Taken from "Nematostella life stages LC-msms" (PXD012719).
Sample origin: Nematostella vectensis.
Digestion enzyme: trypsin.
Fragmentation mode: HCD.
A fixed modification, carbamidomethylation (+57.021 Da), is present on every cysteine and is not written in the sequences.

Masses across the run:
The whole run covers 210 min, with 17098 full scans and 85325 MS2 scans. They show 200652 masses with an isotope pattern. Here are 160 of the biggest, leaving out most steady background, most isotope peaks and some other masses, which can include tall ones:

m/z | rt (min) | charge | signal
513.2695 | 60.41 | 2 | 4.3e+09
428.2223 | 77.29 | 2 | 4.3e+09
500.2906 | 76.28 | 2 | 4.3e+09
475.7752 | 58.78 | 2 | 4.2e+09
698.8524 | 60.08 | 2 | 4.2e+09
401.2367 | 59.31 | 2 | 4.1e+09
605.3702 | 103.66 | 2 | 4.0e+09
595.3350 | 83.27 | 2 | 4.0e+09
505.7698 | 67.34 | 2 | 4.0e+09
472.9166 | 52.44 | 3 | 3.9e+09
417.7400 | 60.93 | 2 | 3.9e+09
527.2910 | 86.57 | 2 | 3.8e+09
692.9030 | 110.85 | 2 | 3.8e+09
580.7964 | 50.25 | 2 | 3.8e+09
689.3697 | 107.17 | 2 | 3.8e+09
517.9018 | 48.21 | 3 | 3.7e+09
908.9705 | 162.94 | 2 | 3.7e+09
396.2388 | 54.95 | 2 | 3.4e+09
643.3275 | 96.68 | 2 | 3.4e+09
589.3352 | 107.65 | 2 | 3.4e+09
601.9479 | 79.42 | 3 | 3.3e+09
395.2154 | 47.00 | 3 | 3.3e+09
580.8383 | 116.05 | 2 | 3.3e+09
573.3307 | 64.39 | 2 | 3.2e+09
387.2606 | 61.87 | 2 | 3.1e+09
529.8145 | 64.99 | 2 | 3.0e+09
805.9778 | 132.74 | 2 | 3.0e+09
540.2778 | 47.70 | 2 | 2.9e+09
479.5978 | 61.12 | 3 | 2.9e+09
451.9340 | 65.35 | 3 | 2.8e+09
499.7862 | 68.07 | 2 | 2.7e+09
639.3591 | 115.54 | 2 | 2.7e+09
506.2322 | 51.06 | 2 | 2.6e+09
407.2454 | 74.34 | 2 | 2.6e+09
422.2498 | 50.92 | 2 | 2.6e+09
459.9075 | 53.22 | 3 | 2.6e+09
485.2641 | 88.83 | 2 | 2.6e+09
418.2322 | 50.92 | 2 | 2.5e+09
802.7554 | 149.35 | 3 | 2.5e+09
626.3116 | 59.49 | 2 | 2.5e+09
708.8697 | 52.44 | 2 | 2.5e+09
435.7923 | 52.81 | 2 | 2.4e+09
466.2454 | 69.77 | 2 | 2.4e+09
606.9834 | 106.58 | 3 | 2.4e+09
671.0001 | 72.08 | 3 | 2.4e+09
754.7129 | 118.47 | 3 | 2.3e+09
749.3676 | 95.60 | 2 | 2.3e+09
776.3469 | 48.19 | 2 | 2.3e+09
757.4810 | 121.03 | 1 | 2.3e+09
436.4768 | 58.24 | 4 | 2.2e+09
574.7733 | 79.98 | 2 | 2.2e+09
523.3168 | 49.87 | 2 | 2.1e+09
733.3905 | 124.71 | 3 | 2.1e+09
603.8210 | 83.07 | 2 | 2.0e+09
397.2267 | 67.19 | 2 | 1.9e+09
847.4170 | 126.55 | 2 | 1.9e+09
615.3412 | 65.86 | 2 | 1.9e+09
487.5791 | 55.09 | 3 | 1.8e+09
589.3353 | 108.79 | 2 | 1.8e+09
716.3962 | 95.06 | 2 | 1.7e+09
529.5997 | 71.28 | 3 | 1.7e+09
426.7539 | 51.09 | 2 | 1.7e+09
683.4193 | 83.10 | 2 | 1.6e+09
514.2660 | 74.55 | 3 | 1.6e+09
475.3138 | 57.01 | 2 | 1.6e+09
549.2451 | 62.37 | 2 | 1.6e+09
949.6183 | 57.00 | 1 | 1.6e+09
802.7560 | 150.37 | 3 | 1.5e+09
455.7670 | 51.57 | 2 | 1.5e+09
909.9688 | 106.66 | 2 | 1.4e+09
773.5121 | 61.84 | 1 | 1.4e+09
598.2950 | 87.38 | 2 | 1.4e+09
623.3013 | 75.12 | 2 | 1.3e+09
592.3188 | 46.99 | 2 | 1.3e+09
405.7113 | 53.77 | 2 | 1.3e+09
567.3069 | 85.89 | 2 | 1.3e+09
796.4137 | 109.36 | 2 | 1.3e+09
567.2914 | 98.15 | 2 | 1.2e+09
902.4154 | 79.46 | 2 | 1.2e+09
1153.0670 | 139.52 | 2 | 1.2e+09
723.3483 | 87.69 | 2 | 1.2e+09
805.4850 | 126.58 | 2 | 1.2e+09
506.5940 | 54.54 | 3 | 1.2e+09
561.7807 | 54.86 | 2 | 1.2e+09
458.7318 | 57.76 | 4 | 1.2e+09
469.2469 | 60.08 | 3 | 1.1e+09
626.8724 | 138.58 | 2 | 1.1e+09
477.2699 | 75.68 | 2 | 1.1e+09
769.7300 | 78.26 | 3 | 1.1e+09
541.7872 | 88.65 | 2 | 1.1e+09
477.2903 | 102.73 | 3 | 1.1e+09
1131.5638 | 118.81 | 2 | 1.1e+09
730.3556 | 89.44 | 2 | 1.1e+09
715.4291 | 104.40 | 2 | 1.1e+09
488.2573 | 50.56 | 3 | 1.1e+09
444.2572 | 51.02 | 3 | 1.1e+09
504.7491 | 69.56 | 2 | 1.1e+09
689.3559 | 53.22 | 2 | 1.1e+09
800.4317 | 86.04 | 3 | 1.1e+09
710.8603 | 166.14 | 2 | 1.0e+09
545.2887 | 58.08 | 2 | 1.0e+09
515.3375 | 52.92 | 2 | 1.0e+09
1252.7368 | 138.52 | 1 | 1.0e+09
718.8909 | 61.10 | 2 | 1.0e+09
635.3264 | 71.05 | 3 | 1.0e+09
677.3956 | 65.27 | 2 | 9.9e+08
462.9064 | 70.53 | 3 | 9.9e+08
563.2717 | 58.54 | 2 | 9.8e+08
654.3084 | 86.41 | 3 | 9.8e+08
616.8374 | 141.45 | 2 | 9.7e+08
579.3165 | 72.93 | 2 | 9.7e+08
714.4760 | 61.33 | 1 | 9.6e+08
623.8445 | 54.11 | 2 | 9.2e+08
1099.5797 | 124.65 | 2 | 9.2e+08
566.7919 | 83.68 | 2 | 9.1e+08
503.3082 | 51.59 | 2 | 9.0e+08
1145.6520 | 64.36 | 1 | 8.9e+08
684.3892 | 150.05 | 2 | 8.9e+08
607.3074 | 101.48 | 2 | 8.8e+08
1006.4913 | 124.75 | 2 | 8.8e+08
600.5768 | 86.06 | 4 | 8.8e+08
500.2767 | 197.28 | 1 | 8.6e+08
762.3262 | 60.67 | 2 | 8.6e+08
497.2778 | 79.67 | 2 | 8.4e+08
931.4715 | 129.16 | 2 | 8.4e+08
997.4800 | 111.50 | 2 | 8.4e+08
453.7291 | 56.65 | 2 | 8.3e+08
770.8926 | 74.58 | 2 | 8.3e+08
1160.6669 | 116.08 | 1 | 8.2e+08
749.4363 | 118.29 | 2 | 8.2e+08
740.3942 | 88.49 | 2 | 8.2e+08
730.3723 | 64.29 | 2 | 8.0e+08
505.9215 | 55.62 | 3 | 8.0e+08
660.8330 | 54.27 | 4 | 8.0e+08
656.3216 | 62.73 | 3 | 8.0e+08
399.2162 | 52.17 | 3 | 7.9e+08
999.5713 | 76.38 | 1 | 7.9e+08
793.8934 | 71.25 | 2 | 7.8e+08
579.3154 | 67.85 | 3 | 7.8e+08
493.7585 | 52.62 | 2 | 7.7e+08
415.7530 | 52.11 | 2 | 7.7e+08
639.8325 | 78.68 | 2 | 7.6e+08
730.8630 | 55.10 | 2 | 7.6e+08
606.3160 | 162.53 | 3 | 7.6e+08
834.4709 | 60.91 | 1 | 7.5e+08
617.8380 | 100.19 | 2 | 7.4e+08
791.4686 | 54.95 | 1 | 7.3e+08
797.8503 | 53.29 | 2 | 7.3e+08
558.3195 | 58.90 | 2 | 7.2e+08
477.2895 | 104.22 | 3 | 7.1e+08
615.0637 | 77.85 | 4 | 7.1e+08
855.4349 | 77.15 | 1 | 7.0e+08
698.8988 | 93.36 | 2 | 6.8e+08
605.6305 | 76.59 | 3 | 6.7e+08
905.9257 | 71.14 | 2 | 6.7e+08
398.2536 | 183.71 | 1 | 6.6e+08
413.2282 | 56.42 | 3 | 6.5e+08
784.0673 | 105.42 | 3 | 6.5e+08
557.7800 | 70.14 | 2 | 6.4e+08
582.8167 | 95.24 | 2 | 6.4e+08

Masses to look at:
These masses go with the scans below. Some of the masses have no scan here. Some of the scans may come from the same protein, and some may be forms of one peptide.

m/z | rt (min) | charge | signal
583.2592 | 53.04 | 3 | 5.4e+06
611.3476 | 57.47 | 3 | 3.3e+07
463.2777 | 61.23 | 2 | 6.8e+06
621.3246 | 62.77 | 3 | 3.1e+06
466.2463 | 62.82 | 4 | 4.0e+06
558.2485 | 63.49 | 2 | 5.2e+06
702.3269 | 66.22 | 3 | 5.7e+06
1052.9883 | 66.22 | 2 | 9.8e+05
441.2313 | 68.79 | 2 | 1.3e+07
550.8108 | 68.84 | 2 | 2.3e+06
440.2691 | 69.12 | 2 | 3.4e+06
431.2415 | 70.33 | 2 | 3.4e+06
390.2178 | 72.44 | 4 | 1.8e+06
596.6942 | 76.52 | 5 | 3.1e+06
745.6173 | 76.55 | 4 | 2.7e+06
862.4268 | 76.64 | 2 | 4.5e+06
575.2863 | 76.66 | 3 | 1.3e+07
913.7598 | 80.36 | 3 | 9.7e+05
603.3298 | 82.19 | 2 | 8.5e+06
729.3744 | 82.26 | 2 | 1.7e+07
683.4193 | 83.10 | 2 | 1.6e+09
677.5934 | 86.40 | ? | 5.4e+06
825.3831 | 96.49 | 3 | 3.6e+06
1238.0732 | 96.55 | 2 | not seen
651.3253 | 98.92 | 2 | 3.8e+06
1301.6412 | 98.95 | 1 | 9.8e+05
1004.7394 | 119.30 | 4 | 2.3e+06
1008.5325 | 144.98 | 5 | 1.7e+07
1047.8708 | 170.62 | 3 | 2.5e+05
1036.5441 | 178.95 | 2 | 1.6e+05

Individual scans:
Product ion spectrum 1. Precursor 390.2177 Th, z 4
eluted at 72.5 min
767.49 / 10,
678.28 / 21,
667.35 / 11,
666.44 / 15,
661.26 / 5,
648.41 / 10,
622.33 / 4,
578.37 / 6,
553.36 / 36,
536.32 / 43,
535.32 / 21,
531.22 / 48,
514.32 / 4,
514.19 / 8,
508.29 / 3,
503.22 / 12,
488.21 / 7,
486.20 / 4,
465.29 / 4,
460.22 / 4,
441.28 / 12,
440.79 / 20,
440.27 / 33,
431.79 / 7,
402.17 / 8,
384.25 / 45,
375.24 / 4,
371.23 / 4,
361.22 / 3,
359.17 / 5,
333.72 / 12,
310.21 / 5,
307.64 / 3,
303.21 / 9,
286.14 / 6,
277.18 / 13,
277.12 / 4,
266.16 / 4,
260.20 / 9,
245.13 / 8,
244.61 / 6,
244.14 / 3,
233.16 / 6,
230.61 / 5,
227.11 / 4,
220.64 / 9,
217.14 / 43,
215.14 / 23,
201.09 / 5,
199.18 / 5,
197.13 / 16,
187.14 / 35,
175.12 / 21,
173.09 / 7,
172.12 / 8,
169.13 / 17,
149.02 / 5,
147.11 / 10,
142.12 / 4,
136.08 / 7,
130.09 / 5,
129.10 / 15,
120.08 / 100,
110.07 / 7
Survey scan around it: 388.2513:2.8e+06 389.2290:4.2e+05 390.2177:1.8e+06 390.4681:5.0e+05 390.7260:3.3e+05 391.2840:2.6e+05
Peak assignments:
| m/z | ion |
|---|---|
| 110.07 | H immonium |
| 120.08 | F immonium |
| 175.12 | y1 |
| 187.14 | LT-CO internal |
| 197.13 | LT-H2O internal |
| 215.14 | LT internal |
| 220.64 | y3++ |
| 266.16 | HK internal |
| 277.12 | EF internal |
| 277.18 | y4++ |
| 303.21 | y2 |
| 333.72 | y5++ |
| 375.24 | y6-H2O++ |
| 384.25 | y6++ |
| 402.17 | b3 |
| 431.79 | y7-H2O++ |
| 440.27 | y3 |
| 440.79 | y7++ |
| 503.22 | a4 |
| 514.19 | b4-NH3 |
| 514.32 | y8++ |
| 531.22 | b4 |
| 553.36 | y4 |
| 661.26 | b5-NH3 |
| 666.44 | y5 |
| 678.28 | b5 |
| 767.49 | y6 |
Best match: (+43.01)-SRDEFLTLIHKR, probability 50%

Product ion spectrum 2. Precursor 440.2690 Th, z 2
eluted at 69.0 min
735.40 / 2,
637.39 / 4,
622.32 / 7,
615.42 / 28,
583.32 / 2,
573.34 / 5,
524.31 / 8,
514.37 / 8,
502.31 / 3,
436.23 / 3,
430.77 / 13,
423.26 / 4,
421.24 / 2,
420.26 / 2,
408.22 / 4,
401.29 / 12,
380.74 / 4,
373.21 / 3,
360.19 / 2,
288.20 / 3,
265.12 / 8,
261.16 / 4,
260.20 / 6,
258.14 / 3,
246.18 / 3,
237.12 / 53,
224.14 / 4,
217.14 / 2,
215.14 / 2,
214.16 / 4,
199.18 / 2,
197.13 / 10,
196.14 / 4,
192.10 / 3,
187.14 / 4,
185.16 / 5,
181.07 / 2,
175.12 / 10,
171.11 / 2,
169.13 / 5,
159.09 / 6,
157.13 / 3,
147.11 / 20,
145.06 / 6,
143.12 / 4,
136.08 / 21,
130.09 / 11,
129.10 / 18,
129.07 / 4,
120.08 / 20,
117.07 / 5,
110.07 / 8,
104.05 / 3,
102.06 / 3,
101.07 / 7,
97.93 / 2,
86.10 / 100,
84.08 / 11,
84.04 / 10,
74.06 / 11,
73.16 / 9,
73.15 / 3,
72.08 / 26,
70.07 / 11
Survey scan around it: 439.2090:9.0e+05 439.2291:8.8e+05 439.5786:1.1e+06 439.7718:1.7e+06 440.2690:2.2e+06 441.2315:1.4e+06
Peak assignments:
| m/z | ion |
|---|---|
| 74.06 | a1 |
| 86.10 | L/I immonium |
| 136.08 | Y immonium |
| 175.12 | y1 |
| 187.14 | TI-CO internal |
| 197.13 | TI-H2O internal |
| 215.14 | TI internal |
| 237.12 | a2 |
| 265.12 | b2 |
| 288.20 | y2 |
| 380.74 | y6-H2O++ |
| 401.29 | y3 |
| 514.37 | y4 |
| 615.42 | y5 |
Best match: TYTIIIR, probability 98%

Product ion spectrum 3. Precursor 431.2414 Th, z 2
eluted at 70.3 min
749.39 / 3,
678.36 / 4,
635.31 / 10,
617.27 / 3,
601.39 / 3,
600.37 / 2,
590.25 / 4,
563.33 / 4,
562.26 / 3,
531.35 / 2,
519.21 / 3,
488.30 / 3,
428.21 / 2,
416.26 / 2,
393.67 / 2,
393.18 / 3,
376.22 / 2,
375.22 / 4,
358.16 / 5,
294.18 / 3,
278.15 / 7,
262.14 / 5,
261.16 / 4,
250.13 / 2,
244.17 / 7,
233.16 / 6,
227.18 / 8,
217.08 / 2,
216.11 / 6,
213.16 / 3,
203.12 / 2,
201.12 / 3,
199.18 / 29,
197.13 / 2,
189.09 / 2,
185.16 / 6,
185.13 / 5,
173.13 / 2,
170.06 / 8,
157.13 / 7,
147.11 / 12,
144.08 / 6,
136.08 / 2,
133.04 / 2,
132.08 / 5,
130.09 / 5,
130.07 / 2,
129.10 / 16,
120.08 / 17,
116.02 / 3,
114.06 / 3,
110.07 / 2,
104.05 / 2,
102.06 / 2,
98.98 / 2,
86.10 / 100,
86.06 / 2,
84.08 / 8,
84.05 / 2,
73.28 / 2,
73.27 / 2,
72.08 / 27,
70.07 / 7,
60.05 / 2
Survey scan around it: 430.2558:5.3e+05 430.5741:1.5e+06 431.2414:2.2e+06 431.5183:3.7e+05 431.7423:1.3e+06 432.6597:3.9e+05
Peak assignments:
| m/z | ion |
|---|---|
| 84.05 | E-H2O immonium |
| 84.08 | K-NH3 immonium |
| 86.10 | L/I immonium |
| 102.06 | E immonium |
| 104.05 | M immonium |
| 129.10 | y1-H2O |
| 130.09 | y1-NH3 |
| 147.11 | y1 |
| 199.18 | a2 |
| 227.18 | b2 |
| 278.15 | y2 |
| 358.16 | LED internal |
| 393.18 | y3 |
| 635.31 | y5 |
Best match: LILEDMK, probability 90%

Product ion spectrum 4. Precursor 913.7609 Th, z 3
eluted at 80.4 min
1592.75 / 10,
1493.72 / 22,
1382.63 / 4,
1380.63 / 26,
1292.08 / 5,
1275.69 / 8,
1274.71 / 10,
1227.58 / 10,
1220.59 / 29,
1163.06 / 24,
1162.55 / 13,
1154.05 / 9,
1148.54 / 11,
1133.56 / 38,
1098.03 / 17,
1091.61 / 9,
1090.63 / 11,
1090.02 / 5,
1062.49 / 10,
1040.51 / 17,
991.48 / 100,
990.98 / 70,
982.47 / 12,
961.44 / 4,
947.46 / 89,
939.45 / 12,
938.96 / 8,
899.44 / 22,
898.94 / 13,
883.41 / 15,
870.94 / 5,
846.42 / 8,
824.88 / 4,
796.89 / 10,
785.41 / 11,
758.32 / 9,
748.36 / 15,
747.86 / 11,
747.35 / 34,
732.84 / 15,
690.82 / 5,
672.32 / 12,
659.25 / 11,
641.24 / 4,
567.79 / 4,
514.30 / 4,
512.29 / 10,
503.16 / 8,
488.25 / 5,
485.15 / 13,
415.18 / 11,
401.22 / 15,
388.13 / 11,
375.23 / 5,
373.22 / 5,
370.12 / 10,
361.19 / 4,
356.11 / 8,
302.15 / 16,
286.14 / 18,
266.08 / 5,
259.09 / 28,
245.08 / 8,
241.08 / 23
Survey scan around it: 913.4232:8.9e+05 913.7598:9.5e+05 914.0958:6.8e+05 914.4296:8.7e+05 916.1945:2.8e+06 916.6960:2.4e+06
Peak assignments:
| m/z | ion |
|---|---|
| 241.08 | EE-H2O internal |
| 245.08 | ED internal |
| 259.09 | EE internal |
| 286.14 | b3 |
| 302.15 | PGF internal |
| 370.12 | EEE-H2O internal |
| 375.23 | y3 |
| 388.13 | EEE internal |
| 401.22 | PGFV internal |
| 415.18 | b4 |
| 503.16 | EEED internal |
| 512.29 | y4 |
| 514.30 | PGFVL internal |
| 641.24 | b6-H2O |
| 659.25 | b6 |
| 672.32 | y5 |
| 690.82 | y11++ |
| 758.32 | b7 |
| 785.41 | y6 |
| 796.89 | y13++ |
| 898.94 | y15++ |
| 899.44 | y15++ isotope |
| 938.96 | y16-NH3++ |
| 939.45 | y16-NH3++ isotope |
| 947.46 | y16++ |
| 982.47 | y17-NH3++ |
| 990.98 | y17++ |
| 991.48 | y17++ isotope |
| 1040.51 | y18++ |
| 1098.03 | y19++ |
| 1133.56 | y9 |
| 1162.55 | y20++ |
| 1163.06 | y20++ isotope |
| 1220.59 | y10 |
| 1380.63 | y11 |
| 1493.72 | y12 |
Best match: GVEEEDVSPGFVLCSPHNLCHTVR with an M+1 precursor, probability 99%

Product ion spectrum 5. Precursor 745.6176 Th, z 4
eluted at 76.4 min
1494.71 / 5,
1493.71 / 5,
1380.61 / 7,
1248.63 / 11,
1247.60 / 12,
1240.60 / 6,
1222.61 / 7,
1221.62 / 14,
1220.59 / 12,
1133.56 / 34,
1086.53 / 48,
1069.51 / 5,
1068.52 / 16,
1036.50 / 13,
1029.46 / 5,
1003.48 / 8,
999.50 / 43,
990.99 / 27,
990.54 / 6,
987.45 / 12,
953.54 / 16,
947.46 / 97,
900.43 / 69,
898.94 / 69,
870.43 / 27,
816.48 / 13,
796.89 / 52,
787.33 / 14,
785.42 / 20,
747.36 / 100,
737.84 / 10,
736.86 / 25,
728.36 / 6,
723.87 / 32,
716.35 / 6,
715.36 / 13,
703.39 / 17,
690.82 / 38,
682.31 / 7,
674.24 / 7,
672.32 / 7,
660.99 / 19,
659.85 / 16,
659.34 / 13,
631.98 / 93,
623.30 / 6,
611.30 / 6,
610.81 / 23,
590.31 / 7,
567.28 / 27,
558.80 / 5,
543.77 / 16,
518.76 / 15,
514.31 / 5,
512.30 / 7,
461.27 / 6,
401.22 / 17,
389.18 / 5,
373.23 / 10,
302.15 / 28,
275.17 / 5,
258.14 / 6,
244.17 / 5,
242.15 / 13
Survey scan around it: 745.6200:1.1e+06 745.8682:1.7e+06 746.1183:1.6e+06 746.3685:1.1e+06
Peak assignments:
| m/z | ion |
|---|---|
| 302.15 | PGF internal |
| 389.18 | SPGF internal |
| 401.22 | PGFV internal |
| 512.30 | y4 |
| 518.76 | y8++ |
| 543.77 | b10++ |
| 567.28 | y9++ |
| 610.81 | y10++ |
| 631.98 | y16+++ |
| 660.99 | y17+++ |
| 672.32 | y5 |
| 682.31 | y11-NH3++ |
| 690.82 | y11++ |
| 747.36 | y12++ |
| 796.89 | y13++ |
| 870.43 | y14++ |
| 898.94 | y15++ |
| 900.43 | b8 |
| 947.46 | y16++ |
| 990.99 | y17++ |
| 999.50 | b9 |
| 1036.50 | y8 |
| 1068.52 | b10-H2O |
| 1069.51 | b10-NH3 |
| 1086.53 | b10 |
| 1133.56 | y9 |
| 1220.59 | y10 |
| 1222.61 | b12-H2O |
| 1240.60 | b12 |
| 1380.61 | y11 |
| 1493.71 | y12 |
| 1494.71 | y12 isotope |
Best match: LKGVEEEDVSPGFVLCSPHNLCHTVR, probability 99%

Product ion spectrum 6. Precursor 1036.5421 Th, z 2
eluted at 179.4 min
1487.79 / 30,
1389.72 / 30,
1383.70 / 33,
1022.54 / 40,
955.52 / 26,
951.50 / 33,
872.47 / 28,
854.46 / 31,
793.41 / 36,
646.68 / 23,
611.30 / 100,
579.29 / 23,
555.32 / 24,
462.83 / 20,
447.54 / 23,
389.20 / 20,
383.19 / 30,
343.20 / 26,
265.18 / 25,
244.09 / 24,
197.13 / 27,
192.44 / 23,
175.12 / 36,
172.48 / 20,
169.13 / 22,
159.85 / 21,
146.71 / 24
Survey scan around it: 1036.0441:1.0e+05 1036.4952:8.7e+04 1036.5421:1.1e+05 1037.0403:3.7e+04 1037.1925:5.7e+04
Peak assignments: nothing assigned
Best match: none found

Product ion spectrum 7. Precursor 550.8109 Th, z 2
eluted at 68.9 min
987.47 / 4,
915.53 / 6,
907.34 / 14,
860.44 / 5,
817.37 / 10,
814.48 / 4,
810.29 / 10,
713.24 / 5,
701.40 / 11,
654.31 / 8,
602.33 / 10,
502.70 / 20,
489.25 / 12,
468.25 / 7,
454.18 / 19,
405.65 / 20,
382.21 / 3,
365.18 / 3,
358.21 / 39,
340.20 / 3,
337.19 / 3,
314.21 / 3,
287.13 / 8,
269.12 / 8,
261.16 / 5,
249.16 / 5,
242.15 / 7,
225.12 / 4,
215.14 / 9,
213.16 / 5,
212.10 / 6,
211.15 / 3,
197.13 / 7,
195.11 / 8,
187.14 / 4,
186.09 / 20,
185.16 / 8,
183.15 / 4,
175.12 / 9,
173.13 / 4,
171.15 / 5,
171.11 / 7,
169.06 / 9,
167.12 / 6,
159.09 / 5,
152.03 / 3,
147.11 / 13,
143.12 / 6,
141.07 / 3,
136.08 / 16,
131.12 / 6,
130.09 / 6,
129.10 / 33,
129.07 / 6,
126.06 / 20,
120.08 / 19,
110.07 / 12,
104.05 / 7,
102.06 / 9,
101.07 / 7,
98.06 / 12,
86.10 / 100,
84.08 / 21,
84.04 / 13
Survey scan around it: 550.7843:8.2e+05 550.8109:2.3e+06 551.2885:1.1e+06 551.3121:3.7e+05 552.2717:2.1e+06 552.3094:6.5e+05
Peak assignments:
| m/z | ion |
|---|---|
| 84.04 | Q-NH3 immonium |
| 84.08 | K-NH3 immonium |
| 86.10 | L/I immonium |
| 101.07 | Q immonium |
| 104.05 | M immonium |
| 129.10 | y1-H2O |
| 130.09 | y1-NH3 |
| 147.11 | y1 |
| 169.06 | b2-NH3 |
| 186.09 | b2 |
| 261.16 | y2 |
| 269.12 | b3-H2O |
| 287.13 | b3 |
| 314.21 | TLV internal |
| 340.20 | y3-H2O |
| 358.21 | y3 |
| 382.21 | b4-H2O |
| 489.25 | y4 |
| 602.33 | y5 |
| 701.40 | y6 |
| 814.48 | y7 |
| 915.53 | y8 |
Best match: GQTLVLMPNK, probability 99%

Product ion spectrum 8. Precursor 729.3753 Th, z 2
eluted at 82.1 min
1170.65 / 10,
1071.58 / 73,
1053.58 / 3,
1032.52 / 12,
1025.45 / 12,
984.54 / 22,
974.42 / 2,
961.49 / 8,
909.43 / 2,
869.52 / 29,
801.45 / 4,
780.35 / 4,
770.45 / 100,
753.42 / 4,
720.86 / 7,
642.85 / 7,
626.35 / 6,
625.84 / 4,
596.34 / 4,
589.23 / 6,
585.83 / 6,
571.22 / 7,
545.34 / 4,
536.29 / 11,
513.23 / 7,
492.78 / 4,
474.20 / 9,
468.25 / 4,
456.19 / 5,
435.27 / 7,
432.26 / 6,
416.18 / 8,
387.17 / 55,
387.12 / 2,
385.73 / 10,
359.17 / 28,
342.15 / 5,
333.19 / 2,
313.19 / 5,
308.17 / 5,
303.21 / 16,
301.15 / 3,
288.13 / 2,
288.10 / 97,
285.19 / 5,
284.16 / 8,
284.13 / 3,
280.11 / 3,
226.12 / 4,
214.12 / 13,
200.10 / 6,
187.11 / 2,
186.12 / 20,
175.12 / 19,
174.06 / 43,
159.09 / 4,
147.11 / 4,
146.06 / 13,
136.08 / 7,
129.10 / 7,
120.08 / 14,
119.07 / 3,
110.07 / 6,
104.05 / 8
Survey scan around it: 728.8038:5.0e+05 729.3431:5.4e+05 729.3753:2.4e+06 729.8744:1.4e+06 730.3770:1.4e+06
Peak assignments:
| m/z | ion |
|---|---|
| 104.05 | M immonium |
| 146.06 | a1 |
| 174.06 | b1 |
| 175.12 | y1 |
| 186.12 | NV-CO internal |
| 187.11 | VS internal |
| 214.12 | NV internal |
| 226.12 | PQ internal |
| 288.10 | b2 |
| 301.15 | NVS internal |
| 303.21 | y2 |
| 359.17 | a3 |
| 385.73 | y6++ |
| 387.17 | b3 |
| 416.18 | NVSD internal |
| 432.26 | y3 |
| 435.27 | y7++ |
| 456.19 | b4-H2O |
| 468.25 | PQLE internal |
| 474.20 | b4 |
| 492.78 | y8++ |
| 536.29 | y9++ |
| 545.34 | y4 |
| 571.22 | b5-H2O |
| 585.83 | y10++ |
| 589.23 | b5 |
| 596.34 | PQLEK internal |
| 642.85 | y11++ |
| 720.86 | prec-NH3++ |
| 753.42 | y6-NH3 |
| 770.45 | y6 |
| 869.52 | y7 |
| 984.54 | y8 |
| 1053.58 | y9-H2O |
| 1071.58 | y9 |
| 1170.65 | y10 |
Best match: (+42.01)-MNVSDVPQLEKR, probability 99%

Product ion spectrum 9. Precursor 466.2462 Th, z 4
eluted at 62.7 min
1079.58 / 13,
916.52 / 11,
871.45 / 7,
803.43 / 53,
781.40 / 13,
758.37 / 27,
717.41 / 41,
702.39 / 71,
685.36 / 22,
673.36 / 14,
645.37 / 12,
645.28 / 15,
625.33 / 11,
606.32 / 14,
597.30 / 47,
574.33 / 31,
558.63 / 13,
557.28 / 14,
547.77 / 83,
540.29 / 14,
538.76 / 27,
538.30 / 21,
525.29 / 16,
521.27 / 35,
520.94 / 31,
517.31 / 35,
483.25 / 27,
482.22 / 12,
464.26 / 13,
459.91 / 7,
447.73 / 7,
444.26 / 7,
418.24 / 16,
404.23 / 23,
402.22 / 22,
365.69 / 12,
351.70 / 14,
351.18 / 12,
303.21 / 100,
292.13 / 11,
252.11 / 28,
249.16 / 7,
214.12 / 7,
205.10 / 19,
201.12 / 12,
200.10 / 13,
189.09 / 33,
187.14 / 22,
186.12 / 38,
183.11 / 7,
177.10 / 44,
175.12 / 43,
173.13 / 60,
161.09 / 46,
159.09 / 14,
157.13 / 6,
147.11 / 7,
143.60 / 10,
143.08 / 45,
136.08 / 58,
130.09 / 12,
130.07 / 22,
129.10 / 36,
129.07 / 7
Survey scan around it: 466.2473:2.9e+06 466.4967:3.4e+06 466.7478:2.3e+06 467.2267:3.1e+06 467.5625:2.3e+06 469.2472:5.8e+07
Peak assignments:
| m/z | ion |
|---|---|
| 136.08 | Y immonium |
| 143.60 | y2-NH3++ |
| 161.09 | a2 |
| 175.12 | y1 |
| 189.09 | b2 |
| 252.11 | GGH internal |
| 303.21 | y2 |
| 351.18 | GGHV internal |
| 351.70 | y6++ |
| 402.22 | y7++ |
| 418.24 | y3 |
| 517.31 | y4 |
| 520.94 | y14+++ |
| 521.27 | y14+++ isotope |
| 540.29 | y9++ |
| 558.63 | y15+++ |
| 597.30 | y10-NH3++ |
| 645.37 | y5 |
| 685.36 | y6-NH3 |
| 702.39 | y6 |
| 803.43 | y7 |
| 916.52 | y8 |
| 1079.58 | y9 |
Best match: STIGGHVMYLTGQVDKR, probability 99%

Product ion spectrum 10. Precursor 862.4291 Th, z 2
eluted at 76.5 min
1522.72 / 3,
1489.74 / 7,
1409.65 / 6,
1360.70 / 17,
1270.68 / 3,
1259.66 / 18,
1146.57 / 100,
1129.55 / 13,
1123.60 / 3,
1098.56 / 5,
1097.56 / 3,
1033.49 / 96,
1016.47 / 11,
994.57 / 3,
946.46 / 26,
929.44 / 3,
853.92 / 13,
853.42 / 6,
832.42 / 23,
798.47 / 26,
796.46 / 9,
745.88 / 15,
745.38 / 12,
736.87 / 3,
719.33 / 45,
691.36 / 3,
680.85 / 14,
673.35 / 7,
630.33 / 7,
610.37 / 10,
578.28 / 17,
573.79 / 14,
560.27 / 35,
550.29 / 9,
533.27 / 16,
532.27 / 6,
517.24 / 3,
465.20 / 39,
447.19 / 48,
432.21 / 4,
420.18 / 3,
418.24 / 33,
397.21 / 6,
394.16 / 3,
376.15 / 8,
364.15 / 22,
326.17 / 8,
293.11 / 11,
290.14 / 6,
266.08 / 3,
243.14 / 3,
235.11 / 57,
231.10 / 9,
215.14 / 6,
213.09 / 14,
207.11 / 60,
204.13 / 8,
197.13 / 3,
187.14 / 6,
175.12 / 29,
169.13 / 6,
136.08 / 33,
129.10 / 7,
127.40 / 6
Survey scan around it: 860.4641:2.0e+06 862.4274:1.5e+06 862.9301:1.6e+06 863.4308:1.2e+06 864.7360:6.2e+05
Peak assignments:
| m/z | ion |
|---|---|
| 136.08 | Y immonium |
| 175.12 | y1 |
| 187.14 | TI-CO internal |
| 197.13 | TI-H2O internal |
| 207.11 | a2 |
| 213.09 | ET-H2O internal |
| 215.14 | TI internal |
| 231.10 | ET internal |
| 235.11 | b2 |
| 290.14 | y2 |
| 293.11 | YE internal |
| 364.15 | b3 |
| 376.15 | YET-H2O internal |
| 394.16 | YET internal |
| 418.24 | y3 |
| 447.19 | b4-H2O |
| 465.20 | b4 |
| 517.24 | y9++ |
| 533.27 | y4 |
| 550.29 | a5 |
| 560.27 | b5-H2O |
| 573.79 | y10++ |
| 578.28 | b5 |
| 630.33 | y11++ |
| 673.35 | b6-H2O |
| 680.85 | y12++ |
| 691.36 | b6 |
| 719.33 | y6 |
| 736.87 | y13-NH3++ |
| 745.38 | y13++ |
| 745.88 | y13++ isotope |
| 832.42 | y7 |
| 853.42 | prec-H2O++ |
| 853.92 | prec-NH3++ |
| 929.44 | y8-NH3 |
| 946.46 | y8 |
| 1016.47 | y9-NH3 |
| 1033.49 | y9 |
| 1129.55 | y10-NH3 |
| 1146.57 | y10 |
| 1259.66 | y11 |
| 1360.70 | y12 |
| 1489.74 | y13 |
Best match: AYETILSNIGEDKDR, probability 99%

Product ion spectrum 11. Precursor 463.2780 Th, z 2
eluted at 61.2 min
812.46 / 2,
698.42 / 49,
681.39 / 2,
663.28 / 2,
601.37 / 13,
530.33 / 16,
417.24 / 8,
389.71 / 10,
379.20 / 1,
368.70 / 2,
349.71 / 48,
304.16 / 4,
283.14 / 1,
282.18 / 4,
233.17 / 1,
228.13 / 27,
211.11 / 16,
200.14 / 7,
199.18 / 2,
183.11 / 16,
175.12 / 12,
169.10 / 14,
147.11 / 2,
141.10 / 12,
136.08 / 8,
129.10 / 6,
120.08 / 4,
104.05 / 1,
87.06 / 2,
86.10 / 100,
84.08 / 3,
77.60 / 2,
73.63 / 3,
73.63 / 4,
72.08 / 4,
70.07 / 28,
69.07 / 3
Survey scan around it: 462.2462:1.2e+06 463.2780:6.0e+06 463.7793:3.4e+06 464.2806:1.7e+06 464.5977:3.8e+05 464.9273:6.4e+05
Peak assignments:
| m/z | ion |
|---|---|
| 70.07 | P immonium |
| 86.10 | L/I immonium |
| 87.06 | N immonium |
| 141.10 | PA-CO internal |
| 169.10 | PA internal |
| 175.12 | y1 |
| 200.14 | a2 |
| 211.11 | b2-NH3 |
| 228.13 | b2 |
| 282.18 | PAL internal |
| 283.14 | NPA internal |
| 304.16 | y2 |
| 349.71 | y6++ |
| 379.20 | b4-NH3 |
| 417.24 | y3 |
| 530.33 | y4 |
| 601.37 | y5 |
| 681.39 | y6-NH3 |
| 698.42 | y6 |
| 812.46 | y7 |
Best match: INPALLER, probability 99%

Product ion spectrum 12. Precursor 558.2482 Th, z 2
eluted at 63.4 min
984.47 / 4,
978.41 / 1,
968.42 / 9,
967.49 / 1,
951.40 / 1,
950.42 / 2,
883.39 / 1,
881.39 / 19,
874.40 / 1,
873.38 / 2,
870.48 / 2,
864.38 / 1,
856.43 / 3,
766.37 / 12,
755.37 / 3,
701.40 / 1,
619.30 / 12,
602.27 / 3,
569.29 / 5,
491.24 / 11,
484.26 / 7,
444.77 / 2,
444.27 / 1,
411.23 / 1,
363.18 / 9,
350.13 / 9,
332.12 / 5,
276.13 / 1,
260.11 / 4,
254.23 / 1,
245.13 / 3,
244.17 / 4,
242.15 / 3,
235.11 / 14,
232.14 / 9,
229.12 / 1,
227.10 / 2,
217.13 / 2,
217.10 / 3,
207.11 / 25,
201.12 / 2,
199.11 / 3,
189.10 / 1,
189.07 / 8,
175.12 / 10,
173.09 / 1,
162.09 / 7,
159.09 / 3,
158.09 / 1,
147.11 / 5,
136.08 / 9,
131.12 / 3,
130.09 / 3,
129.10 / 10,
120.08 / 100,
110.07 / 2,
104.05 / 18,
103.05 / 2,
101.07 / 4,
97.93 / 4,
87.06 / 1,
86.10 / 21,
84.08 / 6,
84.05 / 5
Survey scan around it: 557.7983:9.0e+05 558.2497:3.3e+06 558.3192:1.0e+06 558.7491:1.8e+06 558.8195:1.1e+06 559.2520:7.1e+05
Peak assignments:
| m/z | ion |
|---|---|
| 84.05 | Q-NH3 immonium |
| 101.07 | Q immonium |
| 104.05 | M immonium |
| 120.08 | F immonium |
| 158.09 | y1-NH3 |
| 175.12 | y1 |
| 189.07 | MG internal |
| 207.11 | a2 |
| 217.10 | b2-H2O |
| 232.14 | y2 |
| 235.11 | b2 |
| 260.11 | QM internal |
| 276.13 | FQ internal |
| 332.12 | b3-H2O |
| 350.13 | b3 |
| 363.18 | y3 |
| 491.24 | y4 |
| 602.27 | y5-NH3 |
| 619.30 | y5 |
| 766.37 | y6 |
| 881.39 | y7 |
| 950.42 | y8-H2O |
| 951.40 | y8-NH3 |
| 968.42 | y8 |
Best match: FSDFQQMGR, probability 99%

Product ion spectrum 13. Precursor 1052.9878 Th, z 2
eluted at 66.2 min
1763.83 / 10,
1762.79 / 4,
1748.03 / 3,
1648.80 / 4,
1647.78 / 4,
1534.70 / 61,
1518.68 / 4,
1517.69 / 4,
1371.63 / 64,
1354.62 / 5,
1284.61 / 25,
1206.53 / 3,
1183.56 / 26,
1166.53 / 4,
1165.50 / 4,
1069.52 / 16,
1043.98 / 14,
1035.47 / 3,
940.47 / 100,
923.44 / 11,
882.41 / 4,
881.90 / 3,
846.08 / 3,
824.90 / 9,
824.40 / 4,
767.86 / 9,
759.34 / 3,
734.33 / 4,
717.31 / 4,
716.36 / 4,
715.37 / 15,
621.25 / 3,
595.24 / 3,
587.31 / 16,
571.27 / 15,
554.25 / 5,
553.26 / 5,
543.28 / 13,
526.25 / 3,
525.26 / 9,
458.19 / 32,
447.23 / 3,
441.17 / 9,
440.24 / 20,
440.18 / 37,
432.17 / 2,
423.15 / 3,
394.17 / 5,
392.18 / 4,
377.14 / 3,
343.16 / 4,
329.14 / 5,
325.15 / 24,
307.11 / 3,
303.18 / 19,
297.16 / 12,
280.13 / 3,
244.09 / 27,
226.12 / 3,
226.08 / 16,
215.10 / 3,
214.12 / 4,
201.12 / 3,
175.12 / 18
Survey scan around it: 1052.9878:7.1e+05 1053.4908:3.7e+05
Peak assignments:
| m/z | ion |
|---|---|
| 175.12 | y1 |
| 214.12 | NV internal |
| 215.10 | VD internal |
| 226.08 | b2-H2O |
| 226.12 | PQ internal |
| 244.09 | b2 |
| 303.18 | y2 |
| 325.15 | b3-H2O |
| 329.14 | NVD internal |
| 343.16 | b3 |
| 392.18 | DIY internal |
| 432.17 | STNE internal |
| 440.18 | b4-H2O |
| 440.24 | y3 |
| 458.19 | b4 |
| 526.25 | y9-H2O++ |
| 543.28 | a5 |
| 553.26 | b5-H2O |
| 554.25 | b5-NH3 |
| 571.27 | b5 |
| 587.31 | y4 |
| 715.37 | y6 |
| 717.31 | b6-NH3 |
| 734.33 | b6 |
| 759.34 | y13-NH3++ |
| 767.86 | y13++ |
| 824.40 | y14++ |
| 881.90 | y15++ |
| 882.41 | y15++ isotope |
| 923.44 | y8-NH3 |
| 940.47 | y8 |
| 1043.98 | prec-H2O++ |
| 1069.52 | y9 |
| 1165.50 | b10 |
| 1166.53 | y10-NH3 |
| 1183.56 | y10 |
| 1284.61 | y11 |
| 1354.62 | y12-NH3 |
| 1371.63 | y12 |
| 1517.69 | y13-NH3 |
| 1518.68 | b14 |
| 1534.70 | y13 |
| 1647.78 | y14 |
| 1762.79 | y15 |
Best match: ENVDIYSTNEPQGAFHQR, probability 99%

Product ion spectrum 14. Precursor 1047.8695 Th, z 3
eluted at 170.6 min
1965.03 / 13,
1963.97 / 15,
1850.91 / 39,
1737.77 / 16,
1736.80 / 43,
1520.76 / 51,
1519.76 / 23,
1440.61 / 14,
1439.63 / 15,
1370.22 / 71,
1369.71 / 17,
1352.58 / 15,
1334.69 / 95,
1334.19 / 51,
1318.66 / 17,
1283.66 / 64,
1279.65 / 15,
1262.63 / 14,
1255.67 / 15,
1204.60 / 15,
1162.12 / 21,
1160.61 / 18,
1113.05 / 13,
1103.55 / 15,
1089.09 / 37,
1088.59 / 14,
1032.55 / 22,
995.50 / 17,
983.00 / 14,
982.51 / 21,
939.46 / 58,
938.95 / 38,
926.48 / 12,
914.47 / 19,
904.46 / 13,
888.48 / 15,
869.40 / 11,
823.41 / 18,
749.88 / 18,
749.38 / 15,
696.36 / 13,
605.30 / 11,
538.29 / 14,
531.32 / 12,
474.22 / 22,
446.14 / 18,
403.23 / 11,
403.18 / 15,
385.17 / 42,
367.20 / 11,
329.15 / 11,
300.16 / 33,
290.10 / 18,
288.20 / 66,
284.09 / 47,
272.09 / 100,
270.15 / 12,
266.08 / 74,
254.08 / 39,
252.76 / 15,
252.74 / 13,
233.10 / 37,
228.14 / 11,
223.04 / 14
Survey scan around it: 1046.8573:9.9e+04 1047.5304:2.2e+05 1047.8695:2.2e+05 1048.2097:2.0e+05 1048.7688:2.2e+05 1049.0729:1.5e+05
Peak assignments:
| m/z | ion |
|---|---|
| 272.09 | b3-H2O |
| 288.20 | y2 |
| 290.10 | b3 |
| 385.17 | b4-H2O |
| 403.18 | b4 |
| 403.23 | y3 |
| 474.22 | b5 |
| 531.32 | y4 |
| 982.51 | y17++ |
| 1088.59 | y19++ |
| 1089.09 | y19++ isotope |
| 1160.61 | y9 |
| 1162.12 | y20++ |
| 1283.66 | y23++ |
| 1318.66 | y11 |
| 1334.19 | y24++ |
| 1334.69 | y24++ isotope |
| 1519.76 | y13 |
| 1520.76 | y13 isotope |
| 1850.91 | y16 |
| 1963.97 | b20-NH3 |
Best match: DSSLATGDAFLVLFAINSASSWNELKDLR with an M+1 precursor, probability 99%

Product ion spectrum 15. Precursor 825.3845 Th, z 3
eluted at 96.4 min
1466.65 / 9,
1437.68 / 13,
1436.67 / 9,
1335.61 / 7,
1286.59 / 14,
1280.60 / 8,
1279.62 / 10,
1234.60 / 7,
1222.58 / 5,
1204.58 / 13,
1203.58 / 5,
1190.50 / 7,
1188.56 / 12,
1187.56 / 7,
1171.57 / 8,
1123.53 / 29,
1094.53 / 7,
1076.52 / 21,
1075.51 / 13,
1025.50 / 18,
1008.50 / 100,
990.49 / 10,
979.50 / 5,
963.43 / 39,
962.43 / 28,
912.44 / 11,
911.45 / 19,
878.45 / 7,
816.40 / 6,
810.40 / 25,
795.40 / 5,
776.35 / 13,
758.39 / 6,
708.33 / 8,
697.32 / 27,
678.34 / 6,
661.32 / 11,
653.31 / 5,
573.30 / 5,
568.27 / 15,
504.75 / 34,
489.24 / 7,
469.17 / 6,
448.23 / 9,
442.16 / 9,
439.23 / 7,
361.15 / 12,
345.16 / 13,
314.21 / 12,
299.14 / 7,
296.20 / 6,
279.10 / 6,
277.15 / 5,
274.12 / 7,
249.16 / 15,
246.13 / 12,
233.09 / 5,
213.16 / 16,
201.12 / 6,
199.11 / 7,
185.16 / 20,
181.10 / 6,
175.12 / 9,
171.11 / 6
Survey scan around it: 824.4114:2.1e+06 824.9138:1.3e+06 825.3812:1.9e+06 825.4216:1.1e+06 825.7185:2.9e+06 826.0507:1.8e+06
Peak assignments:
| m/z | ion |
|---|---|
| 171.11 | PT-CO internal |
| 175.12 | y1 |
| 181.10 | PT-H2O internal |
| 199.11 | PT internal |
| 249.16 | a2 |
| 277.15 | b2 |
| 279.10 | YD internal |
| 439.23 | y3 |
| 442.16 | YYD internal |
| 504.75 | y8++ |
| 568.27 | y4 |
| 697.32 | y5 |
| 795.40 | b6 |
| 810.40 | y6 |
| 878.45 | b7-H2O |
| 911.45 | y7 |
| 990.49 | y8-H2O |
| 1008.50 | y8 |
| 1025.50 | b8 |
| 1123.53 | y9 |
| 1188.56 | b9 |
| 1286.59 | y10 |
| 1466.65 | b11 |
Best match: YLKNEFTEYYDPTLEETYR, probability 99%

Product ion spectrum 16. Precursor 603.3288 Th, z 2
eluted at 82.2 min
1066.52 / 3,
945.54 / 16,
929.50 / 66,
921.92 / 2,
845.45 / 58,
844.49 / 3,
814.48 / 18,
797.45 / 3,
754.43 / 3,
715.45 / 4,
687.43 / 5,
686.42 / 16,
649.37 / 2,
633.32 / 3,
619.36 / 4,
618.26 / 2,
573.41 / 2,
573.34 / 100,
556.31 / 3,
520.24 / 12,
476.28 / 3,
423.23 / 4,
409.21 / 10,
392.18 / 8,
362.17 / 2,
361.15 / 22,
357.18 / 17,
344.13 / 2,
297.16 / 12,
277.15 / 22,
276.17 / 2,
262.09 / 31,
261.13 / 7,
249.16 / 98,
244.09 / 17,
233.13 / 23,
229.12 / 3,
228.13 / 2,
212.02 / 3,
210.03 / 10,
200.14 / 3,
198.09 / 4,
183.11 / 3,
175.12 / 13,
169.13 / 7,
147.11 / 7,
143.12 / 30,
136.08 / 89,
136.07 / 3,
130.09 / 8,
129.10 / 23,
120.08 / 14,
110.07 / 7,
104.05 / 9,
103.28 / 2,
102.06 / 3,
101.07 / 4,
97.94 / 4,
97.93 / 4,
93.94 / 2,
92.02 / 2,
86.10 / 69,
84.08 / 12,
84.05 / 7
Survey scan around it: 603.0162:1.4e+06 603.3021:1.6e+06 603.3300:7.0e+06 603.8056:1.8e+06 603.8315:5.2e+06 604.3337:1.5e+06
Peak assignments:
| m/z | ion |
|---|---|
| 84.05 | Q-NH3 immonium |
| 86.10 | L/I immonium |
| 101.07 | Q immonium |
| 136.08 | Y immonium |
| 175.12 | y1 |
| 229.12 | ID internal |
| 244.09 | DQ internal |
| 249.16 | a2 |
| 276.17 | y2 |
| 277.15 | b2 |
| 357.18 | IDQ internal |
| 392.18 | b3 |
| 476.28 | y4 |
| 520.24 | b4 |
| 556.31 | y5-NH3 |
| 573.34 | y5 |
| 633.32 | b5 |
| 686.42 | y6 |
| 797.45 | y7-NH3 |
| 814.48 | y7 |
| 929.50 | y8 |
Best match: YIDQLPSLTR, probability 99%

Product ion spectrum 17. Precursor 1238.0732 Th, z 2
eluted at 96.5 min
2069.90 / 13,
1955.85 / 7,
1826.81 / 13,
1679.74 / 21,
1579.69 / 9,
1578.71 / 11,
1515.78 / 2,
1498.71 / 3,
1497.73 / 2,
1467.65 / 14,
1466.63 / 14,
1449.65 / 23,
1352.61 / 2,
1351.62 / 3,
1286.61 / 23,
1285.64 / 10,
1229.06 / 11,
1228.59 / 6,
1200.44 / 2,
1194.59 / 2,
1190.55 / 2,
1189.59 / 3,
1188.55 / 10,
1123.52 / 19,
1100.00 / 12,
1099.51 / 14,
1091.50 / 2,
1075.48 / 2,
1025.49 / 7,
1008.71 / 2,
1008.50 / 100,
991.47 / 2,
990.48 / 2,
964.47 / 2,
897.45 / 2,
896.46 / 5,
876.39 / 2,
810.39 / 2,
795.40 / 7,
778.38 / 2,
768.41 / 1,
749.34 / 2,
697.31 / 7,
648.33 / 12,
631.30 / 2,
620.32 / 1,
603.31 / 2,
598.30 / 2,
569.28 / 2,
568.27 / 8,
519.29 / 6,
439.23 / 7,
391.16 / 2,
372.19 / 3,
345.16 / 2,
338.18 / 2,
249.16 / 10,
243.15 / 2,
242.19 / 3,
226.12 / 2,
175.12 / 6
Peak assignments:
| m/z | ion |
|---|---|
| 175.12 | y1 |
| 242.19 | LK internal |
| 243.15 | KN internal |
| 249.16 | a2 |
| 338.18 | y2 |
| 372.19 | KNE internal |
| 391.16 | NEF internal |
| 439.23 | y3 |
| 519.29 | b4 |
| 568.27 | y4 |
| 631.30 | b5-NH3 |
| 648.33 | b5 |
| 697.31 | y5 |
| 778.38 | b6-NH3 |
| 795.40 | b6 |
| 810.39 | y6 |
| 896.46 | b7 |
| 990.48 | y8-H2O |
| 991.47 | y8-NH3 |
| 1008.50 | y8 |
| 1025.49 | b8 |
| 1099.51 | y17++ |
| 1123.52 | y9 |
| 1188.55 | b9 |
| 1229.06 | prec-NH3++ |
| 1286.61 | y10 |
| 1351.62 | b10 |
| 1449.65 | y11 |
| 1466.63 | b11 |
| 1578.71 | y12 |
| 1679.74 | y13 |
| 1826.81 | y14 |
| 1955.85 | y15 |
| 2069.90 | y16 |
Best match: YLKNEFTEYYDPTLEETYR with an M+1 precursor, probability 99%

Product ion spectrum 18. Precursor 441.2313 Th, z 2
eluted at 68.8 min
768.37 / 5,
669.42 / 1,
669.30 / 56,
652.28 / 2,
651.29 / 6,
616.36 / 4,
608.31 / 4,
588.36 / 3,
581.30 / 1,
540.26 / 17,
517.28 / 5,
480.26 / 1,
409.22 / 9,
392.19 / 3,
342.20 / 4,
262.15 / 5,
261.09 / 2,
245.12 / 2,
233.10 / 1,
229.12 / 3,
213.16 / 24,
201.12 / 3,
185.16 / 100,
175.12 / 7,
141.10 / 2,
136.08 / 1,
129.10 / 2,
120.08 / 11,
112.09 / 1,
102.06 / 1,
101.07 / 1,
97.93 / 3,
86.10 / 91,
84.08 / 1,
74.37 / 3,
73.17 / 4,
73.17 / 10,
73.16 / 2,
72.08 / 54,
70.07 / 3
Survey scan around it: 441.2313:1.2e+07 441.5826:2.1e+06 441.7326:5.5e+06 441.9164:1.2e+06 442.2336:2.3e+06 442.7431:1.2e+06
Peak assignments:
| m/z | ion |
|---|---|
| 72.08 | V immonium |
| 86.10 | L/I immonium |
| 102.06 | E immonium |
| 112.09 | R-NH3 immonium |
| 120.08 | F immonium |
| 175.12 | y1 |
| 185.16 | a2 |
| 201.12 | VE-CO internal |
| 213.16 | b2 |
| 229.12 | VE internal |
| 233.10 | EM-CO internal |
| 245.12 | y2-NH3 |
| 261.09 | EM internal |
| 262.15 | y2 |
| 342.20 | b3 |
| 392.19 | y3-NH3 |
| 409.22 | y3 |
| 540.26 | y4 |
| 651.29 | y5-H2O |
| 669.30 | y5 |
| 768.37 | y6 |
Best match: LVEMFSR, probability 98%
Another precursor seems to contribute: RFVNVVQTFGR [z=3] - y4 480.26, b4 517.28, y5 608.31, b5 616.36

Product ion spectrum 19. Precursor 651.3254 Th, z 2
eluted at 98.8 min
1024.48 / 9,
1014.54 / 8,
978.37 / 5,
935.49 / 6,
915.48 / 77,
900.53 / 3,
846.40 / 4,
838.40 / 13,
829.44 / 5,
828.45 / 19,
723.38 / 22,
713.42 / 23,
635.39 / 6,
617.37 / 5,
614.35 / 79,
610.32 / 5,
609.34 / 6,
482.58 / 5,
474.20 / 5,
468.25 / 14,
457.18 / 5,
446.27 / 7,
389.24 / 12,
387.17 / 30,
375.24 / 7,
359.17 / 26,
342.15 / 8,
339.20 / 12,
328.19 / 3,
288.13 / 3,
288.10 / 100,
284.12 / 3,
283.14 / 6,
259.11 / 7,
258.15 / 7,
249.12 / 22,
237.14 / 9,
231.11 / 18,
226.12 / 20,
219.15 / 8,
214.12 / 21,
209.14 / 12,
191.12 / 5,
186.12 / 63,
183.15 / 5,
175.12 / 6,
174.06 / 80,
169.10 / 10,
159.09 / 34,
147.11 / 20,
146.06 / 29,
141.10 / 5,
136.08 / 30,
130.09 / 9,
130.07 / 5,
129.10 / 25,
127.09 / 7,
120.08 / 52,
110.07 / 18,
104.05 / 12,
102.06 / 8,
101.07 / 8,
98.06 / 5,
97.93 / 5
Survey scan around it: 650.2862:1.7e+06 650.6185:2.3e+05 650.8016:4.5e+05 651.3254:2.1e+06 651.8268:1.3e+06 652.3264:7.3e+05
Against scan 8, this peptide measures about 156.10 Da lighter. Shared peaks include that scan's b1, b2, b3 and b4. Shifted by that mass: that scan's y2 to 147.11 (y1 here), y4 to 389.24 (y3 here), y6 to 614.35 (y5 here), y7 to 713.42 (y6 here), y8 to 828.45 (y7 here).
Peak assignments:
| m/z | ion |
|---|---|
| 101.07 | Q immonium |
| 102.06 | E immonium |
| 104.05 | M immonium |
| 129.10 | y1-H2O |
| 130.09 | y1-NH3 |
| 146.06 | a1 |
| 147.11 | y1 |
| 174.06 | b1 |
| 186.12 | NV-CO internal |
| 214.12 | NV internal |
| 226.12 | PQ internal |
| 258.15 | y2-H2O |
| 288.10 | b2 |
| 339.20 | PQL internal |
| 359.17 | a3 |
| 387.17 | b3 |
| 389.24 | y3 |
| 457.18 | b4-NH3 |
| 468.25 | PQLE internal |
| 474.20 | b4 |
| 614.35 | y5 |
| 713.42 | y6 |
| 828.45 | y7 |
| 915.48 | y8 |
| 1014.54 | y9 |
Best match: (+42.01)-MNVSDVPQLEK, probability 99%
Another precursor seems to contribute: EFWDNYASIR [z=2] - y1 175.12, y3 375.24, y4 446.27, y5 609.34, y6 723.38, y7 838.40, y8 1024.48

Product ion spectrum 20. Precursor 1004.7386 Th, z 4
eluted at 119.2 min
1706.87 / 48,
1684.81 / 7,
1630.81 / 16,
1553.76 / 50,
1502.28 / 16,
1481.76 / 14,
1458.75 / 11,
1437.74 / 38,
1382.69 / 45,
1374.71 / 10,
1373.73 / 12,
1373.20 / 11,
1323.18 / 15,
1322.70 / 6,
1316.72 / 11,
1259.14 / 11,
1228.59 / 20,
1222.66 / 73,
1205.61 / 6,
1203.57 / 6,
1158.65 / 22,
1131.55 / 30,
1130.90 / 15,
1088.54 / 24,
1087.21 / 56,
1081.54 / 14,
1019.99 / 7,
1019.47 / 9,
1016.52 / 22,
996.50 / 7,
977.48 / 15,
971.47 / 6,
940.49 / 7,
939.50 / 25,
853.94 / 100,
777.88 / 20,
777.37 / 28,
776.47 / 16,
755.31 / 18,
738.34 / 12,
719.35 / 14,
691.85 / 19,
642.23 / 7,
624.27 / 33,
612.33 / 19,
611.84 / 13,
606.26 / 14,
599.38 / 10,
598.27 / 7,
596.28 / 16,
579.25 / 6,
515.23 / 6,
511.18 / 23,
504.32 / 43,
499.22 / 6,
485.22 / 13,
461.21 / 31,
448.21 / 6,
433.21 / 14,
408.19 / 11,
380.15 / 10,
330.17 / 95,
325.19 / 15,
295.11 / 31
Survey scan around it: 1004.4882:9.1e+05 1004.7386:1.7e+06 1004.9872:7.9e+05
Peak assignments:
| m/z | ion |
|---|---|
| 295.11 | MY internal |
| 325.19 | PQV internal |
| 330.17 | b3 |
| 408.19 | IMY internal |
| 433.21 | a4 |
| 461.21 | b4 |
| 485.22 | PQVC internal |
| 504.32 | y4 |
| 515.23 | PCSGL internal |
| 596.28 | a5 |
| 606.26 | b5-H2O |
| 611.84 | y10++ |
| 624.27 | b5 |
| 691.85 | y11++ |
| 719.35 | PWYSGK internal |
| 755.31 | b6 |
| 776.47 | y7 |
| 853.94 | y14++ |
| 1016.52 | y17++ |
| 1203.57 | b22++ |
| 1222.66 | y10 |
| 1259.14 | y21++ |
| 1323.18 | y23++ |
| 1382.69 | y11 |
| 1458.75 | y26++ |
| 1481.76 | y12 |
| 1502.28 | y27++ |
| 1630.81 | y29++ |
| 1706.87 | y14 |
Best match: TDIMYMPCSGLTGAN(+0.98)LKEPLDPQVCPWYSGKPFLK with an M+1 precursor, probability 85%

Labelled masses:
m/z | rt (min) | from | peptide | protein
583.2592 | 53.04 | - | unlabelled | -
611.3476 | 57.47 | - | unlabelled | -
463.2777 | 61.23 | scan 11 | INPALLER | Small monomeric GTPase (A7RTS1)
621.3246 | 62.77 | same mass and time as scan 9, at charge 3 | STIGGHVMYLTGQVDKR | Tr-type G domain-containing protein (A7RKR5)
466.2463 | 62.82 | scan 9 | STIGGHVMYLTGQVDKR | Tr-type G domain-containing protein (A7RKR5)
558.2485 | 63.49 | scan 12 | FSDFQQMGR | Tr-type G domain-containing protein (A7RKR5)
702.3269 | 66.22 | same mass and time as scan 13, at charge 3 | ENVDIYSTNEPQGAFHQR | 26S proteasome regulatory subunit RPN3 (A7SQQ7)
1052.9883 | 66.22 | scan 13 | ENVDIYSTNEPQGAFHQR | 26S proteasome regulatory subunit RPN3 (A7SQQ7)
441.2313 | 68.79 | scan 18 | LVEMFSR | GTP cyclohydrolase 1 (A7RNY6)
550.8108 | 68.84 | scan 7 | GQTLVLMPNK | Tr-type G domain-containing protein (A7RKR5)
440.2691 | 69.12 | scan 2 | TYTIIIR | 26S proteasome regulatory subunit RPN3 (A7SQQ7)
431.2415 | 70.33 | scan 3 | LILEDMK | 26S proteasome regulatory subunit RPN3 (A7SQQ7)
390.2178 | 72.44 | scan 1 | (+43.01)-SRDEFLTLIHKR (uncertain) | GTP cyclohydrolase 1 (A7RNY6), if the peptide is right
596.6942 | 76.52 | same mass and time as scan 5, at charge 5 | LKGVEEEDVSPGFVLCSPHNLCHTVR | Tr-type G domain-containing protein (A7RKR5)
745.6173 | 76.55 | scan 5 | LKGVEEEDVSPGFVLCSPHNLCHTVR | Tr-type G domain-containing protein (A7RKR5)
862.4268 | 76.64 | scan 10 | AYETILSNIGEDKDR | GTP cyclohydrolase 1 (A7RNY6)
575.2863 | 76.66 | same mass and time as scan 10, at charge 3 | AYETILSNIGEDKDR | GTP cyclohydrolase 1 (A7RNY6)
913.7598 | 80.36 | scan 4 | GVEEEDVSPGFVLCSPHNLCHTVR with an M+1 precursor | Tr-type G domain-containing protein (A7RKR5)
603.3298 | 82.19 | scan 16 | YIDQLPSLTR | Tr-type G domain-containing protein (A7RKR5)
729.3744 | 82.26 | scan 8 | (+42.01)-MNVSDVPQLEKR | GTP cyclohydrolase 1 (A7RNY6)
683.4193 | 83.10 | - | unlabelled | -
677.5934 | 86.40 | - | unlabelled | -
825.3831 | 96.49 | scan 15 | YLKNEFTEYYDPTLEETYR | Small monomeric GTPase (A7RTS1)
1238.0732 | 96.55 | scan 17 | YLKNEFTEYYDPTLEETYR with an M+1 precursor | Small monomeric GTPase (A7RTS1)
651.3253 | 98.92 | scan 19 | (+42.01)-MNVSDVPQLEK | GTP cyclohydrolase 1 (A7RNY6)
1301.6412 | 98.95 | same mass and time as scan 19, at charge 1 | (+42.01)-MNVSDVPQLEK | GTP cyclohydrolase 1 (A7RNY6)
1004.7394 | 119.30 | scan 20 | TDIMYMPCSGLTGAN(+0.98)LKEPLDPQVCPWYSGKPFLK with an M+1 precursor | Tr-type G domain-containing protein (A7RKR5)
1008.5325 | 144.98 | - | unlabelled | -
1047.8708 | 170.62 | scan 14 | DSSLATGDAFLVLFAINSASSWNELKDLR with an M+1 precursor | Small monomeric GTPase (A7RTS1)
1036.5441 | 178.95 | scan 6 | unlabelled | -

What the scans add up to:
- Scans 2, 3 and 13: 3 peptides of 26S proteasome regulatory subunit RPN3 (NEMVEDRAFT_v1g233482, A7SQQ7). These scans cover residues 31-37, 353-359 and 424-441 of its 495 residues.
- Scans 4, 5, 7, 9, 12, 16 and 20: 7 peptides of Tr-type G domain-containing protein (NEMVEDRAFT_v1g85083, A7RKR5). These scans cover residues 43-59, 209-253, 286-295, 323-348 and 425-433 of its 453 residues.
- Scans 8, 10, 18 and 19: 4 peptides of GTP cyclohydrolase 1 (NEMVEDRAFT_v1g199909, A7RNY6). These scans cover residues 1-12, 29-43 and 126-132 of its 208 residues. Scan 1 may belong here too.
- Scans 11, 14, 15 and 17: 3 peptides of Small monomeric GTPase (NEMVEDRAFT_v1g240618, A7RTS1). These scans cover residues 21-39, 67-95 and 169-176 of its 194 residues.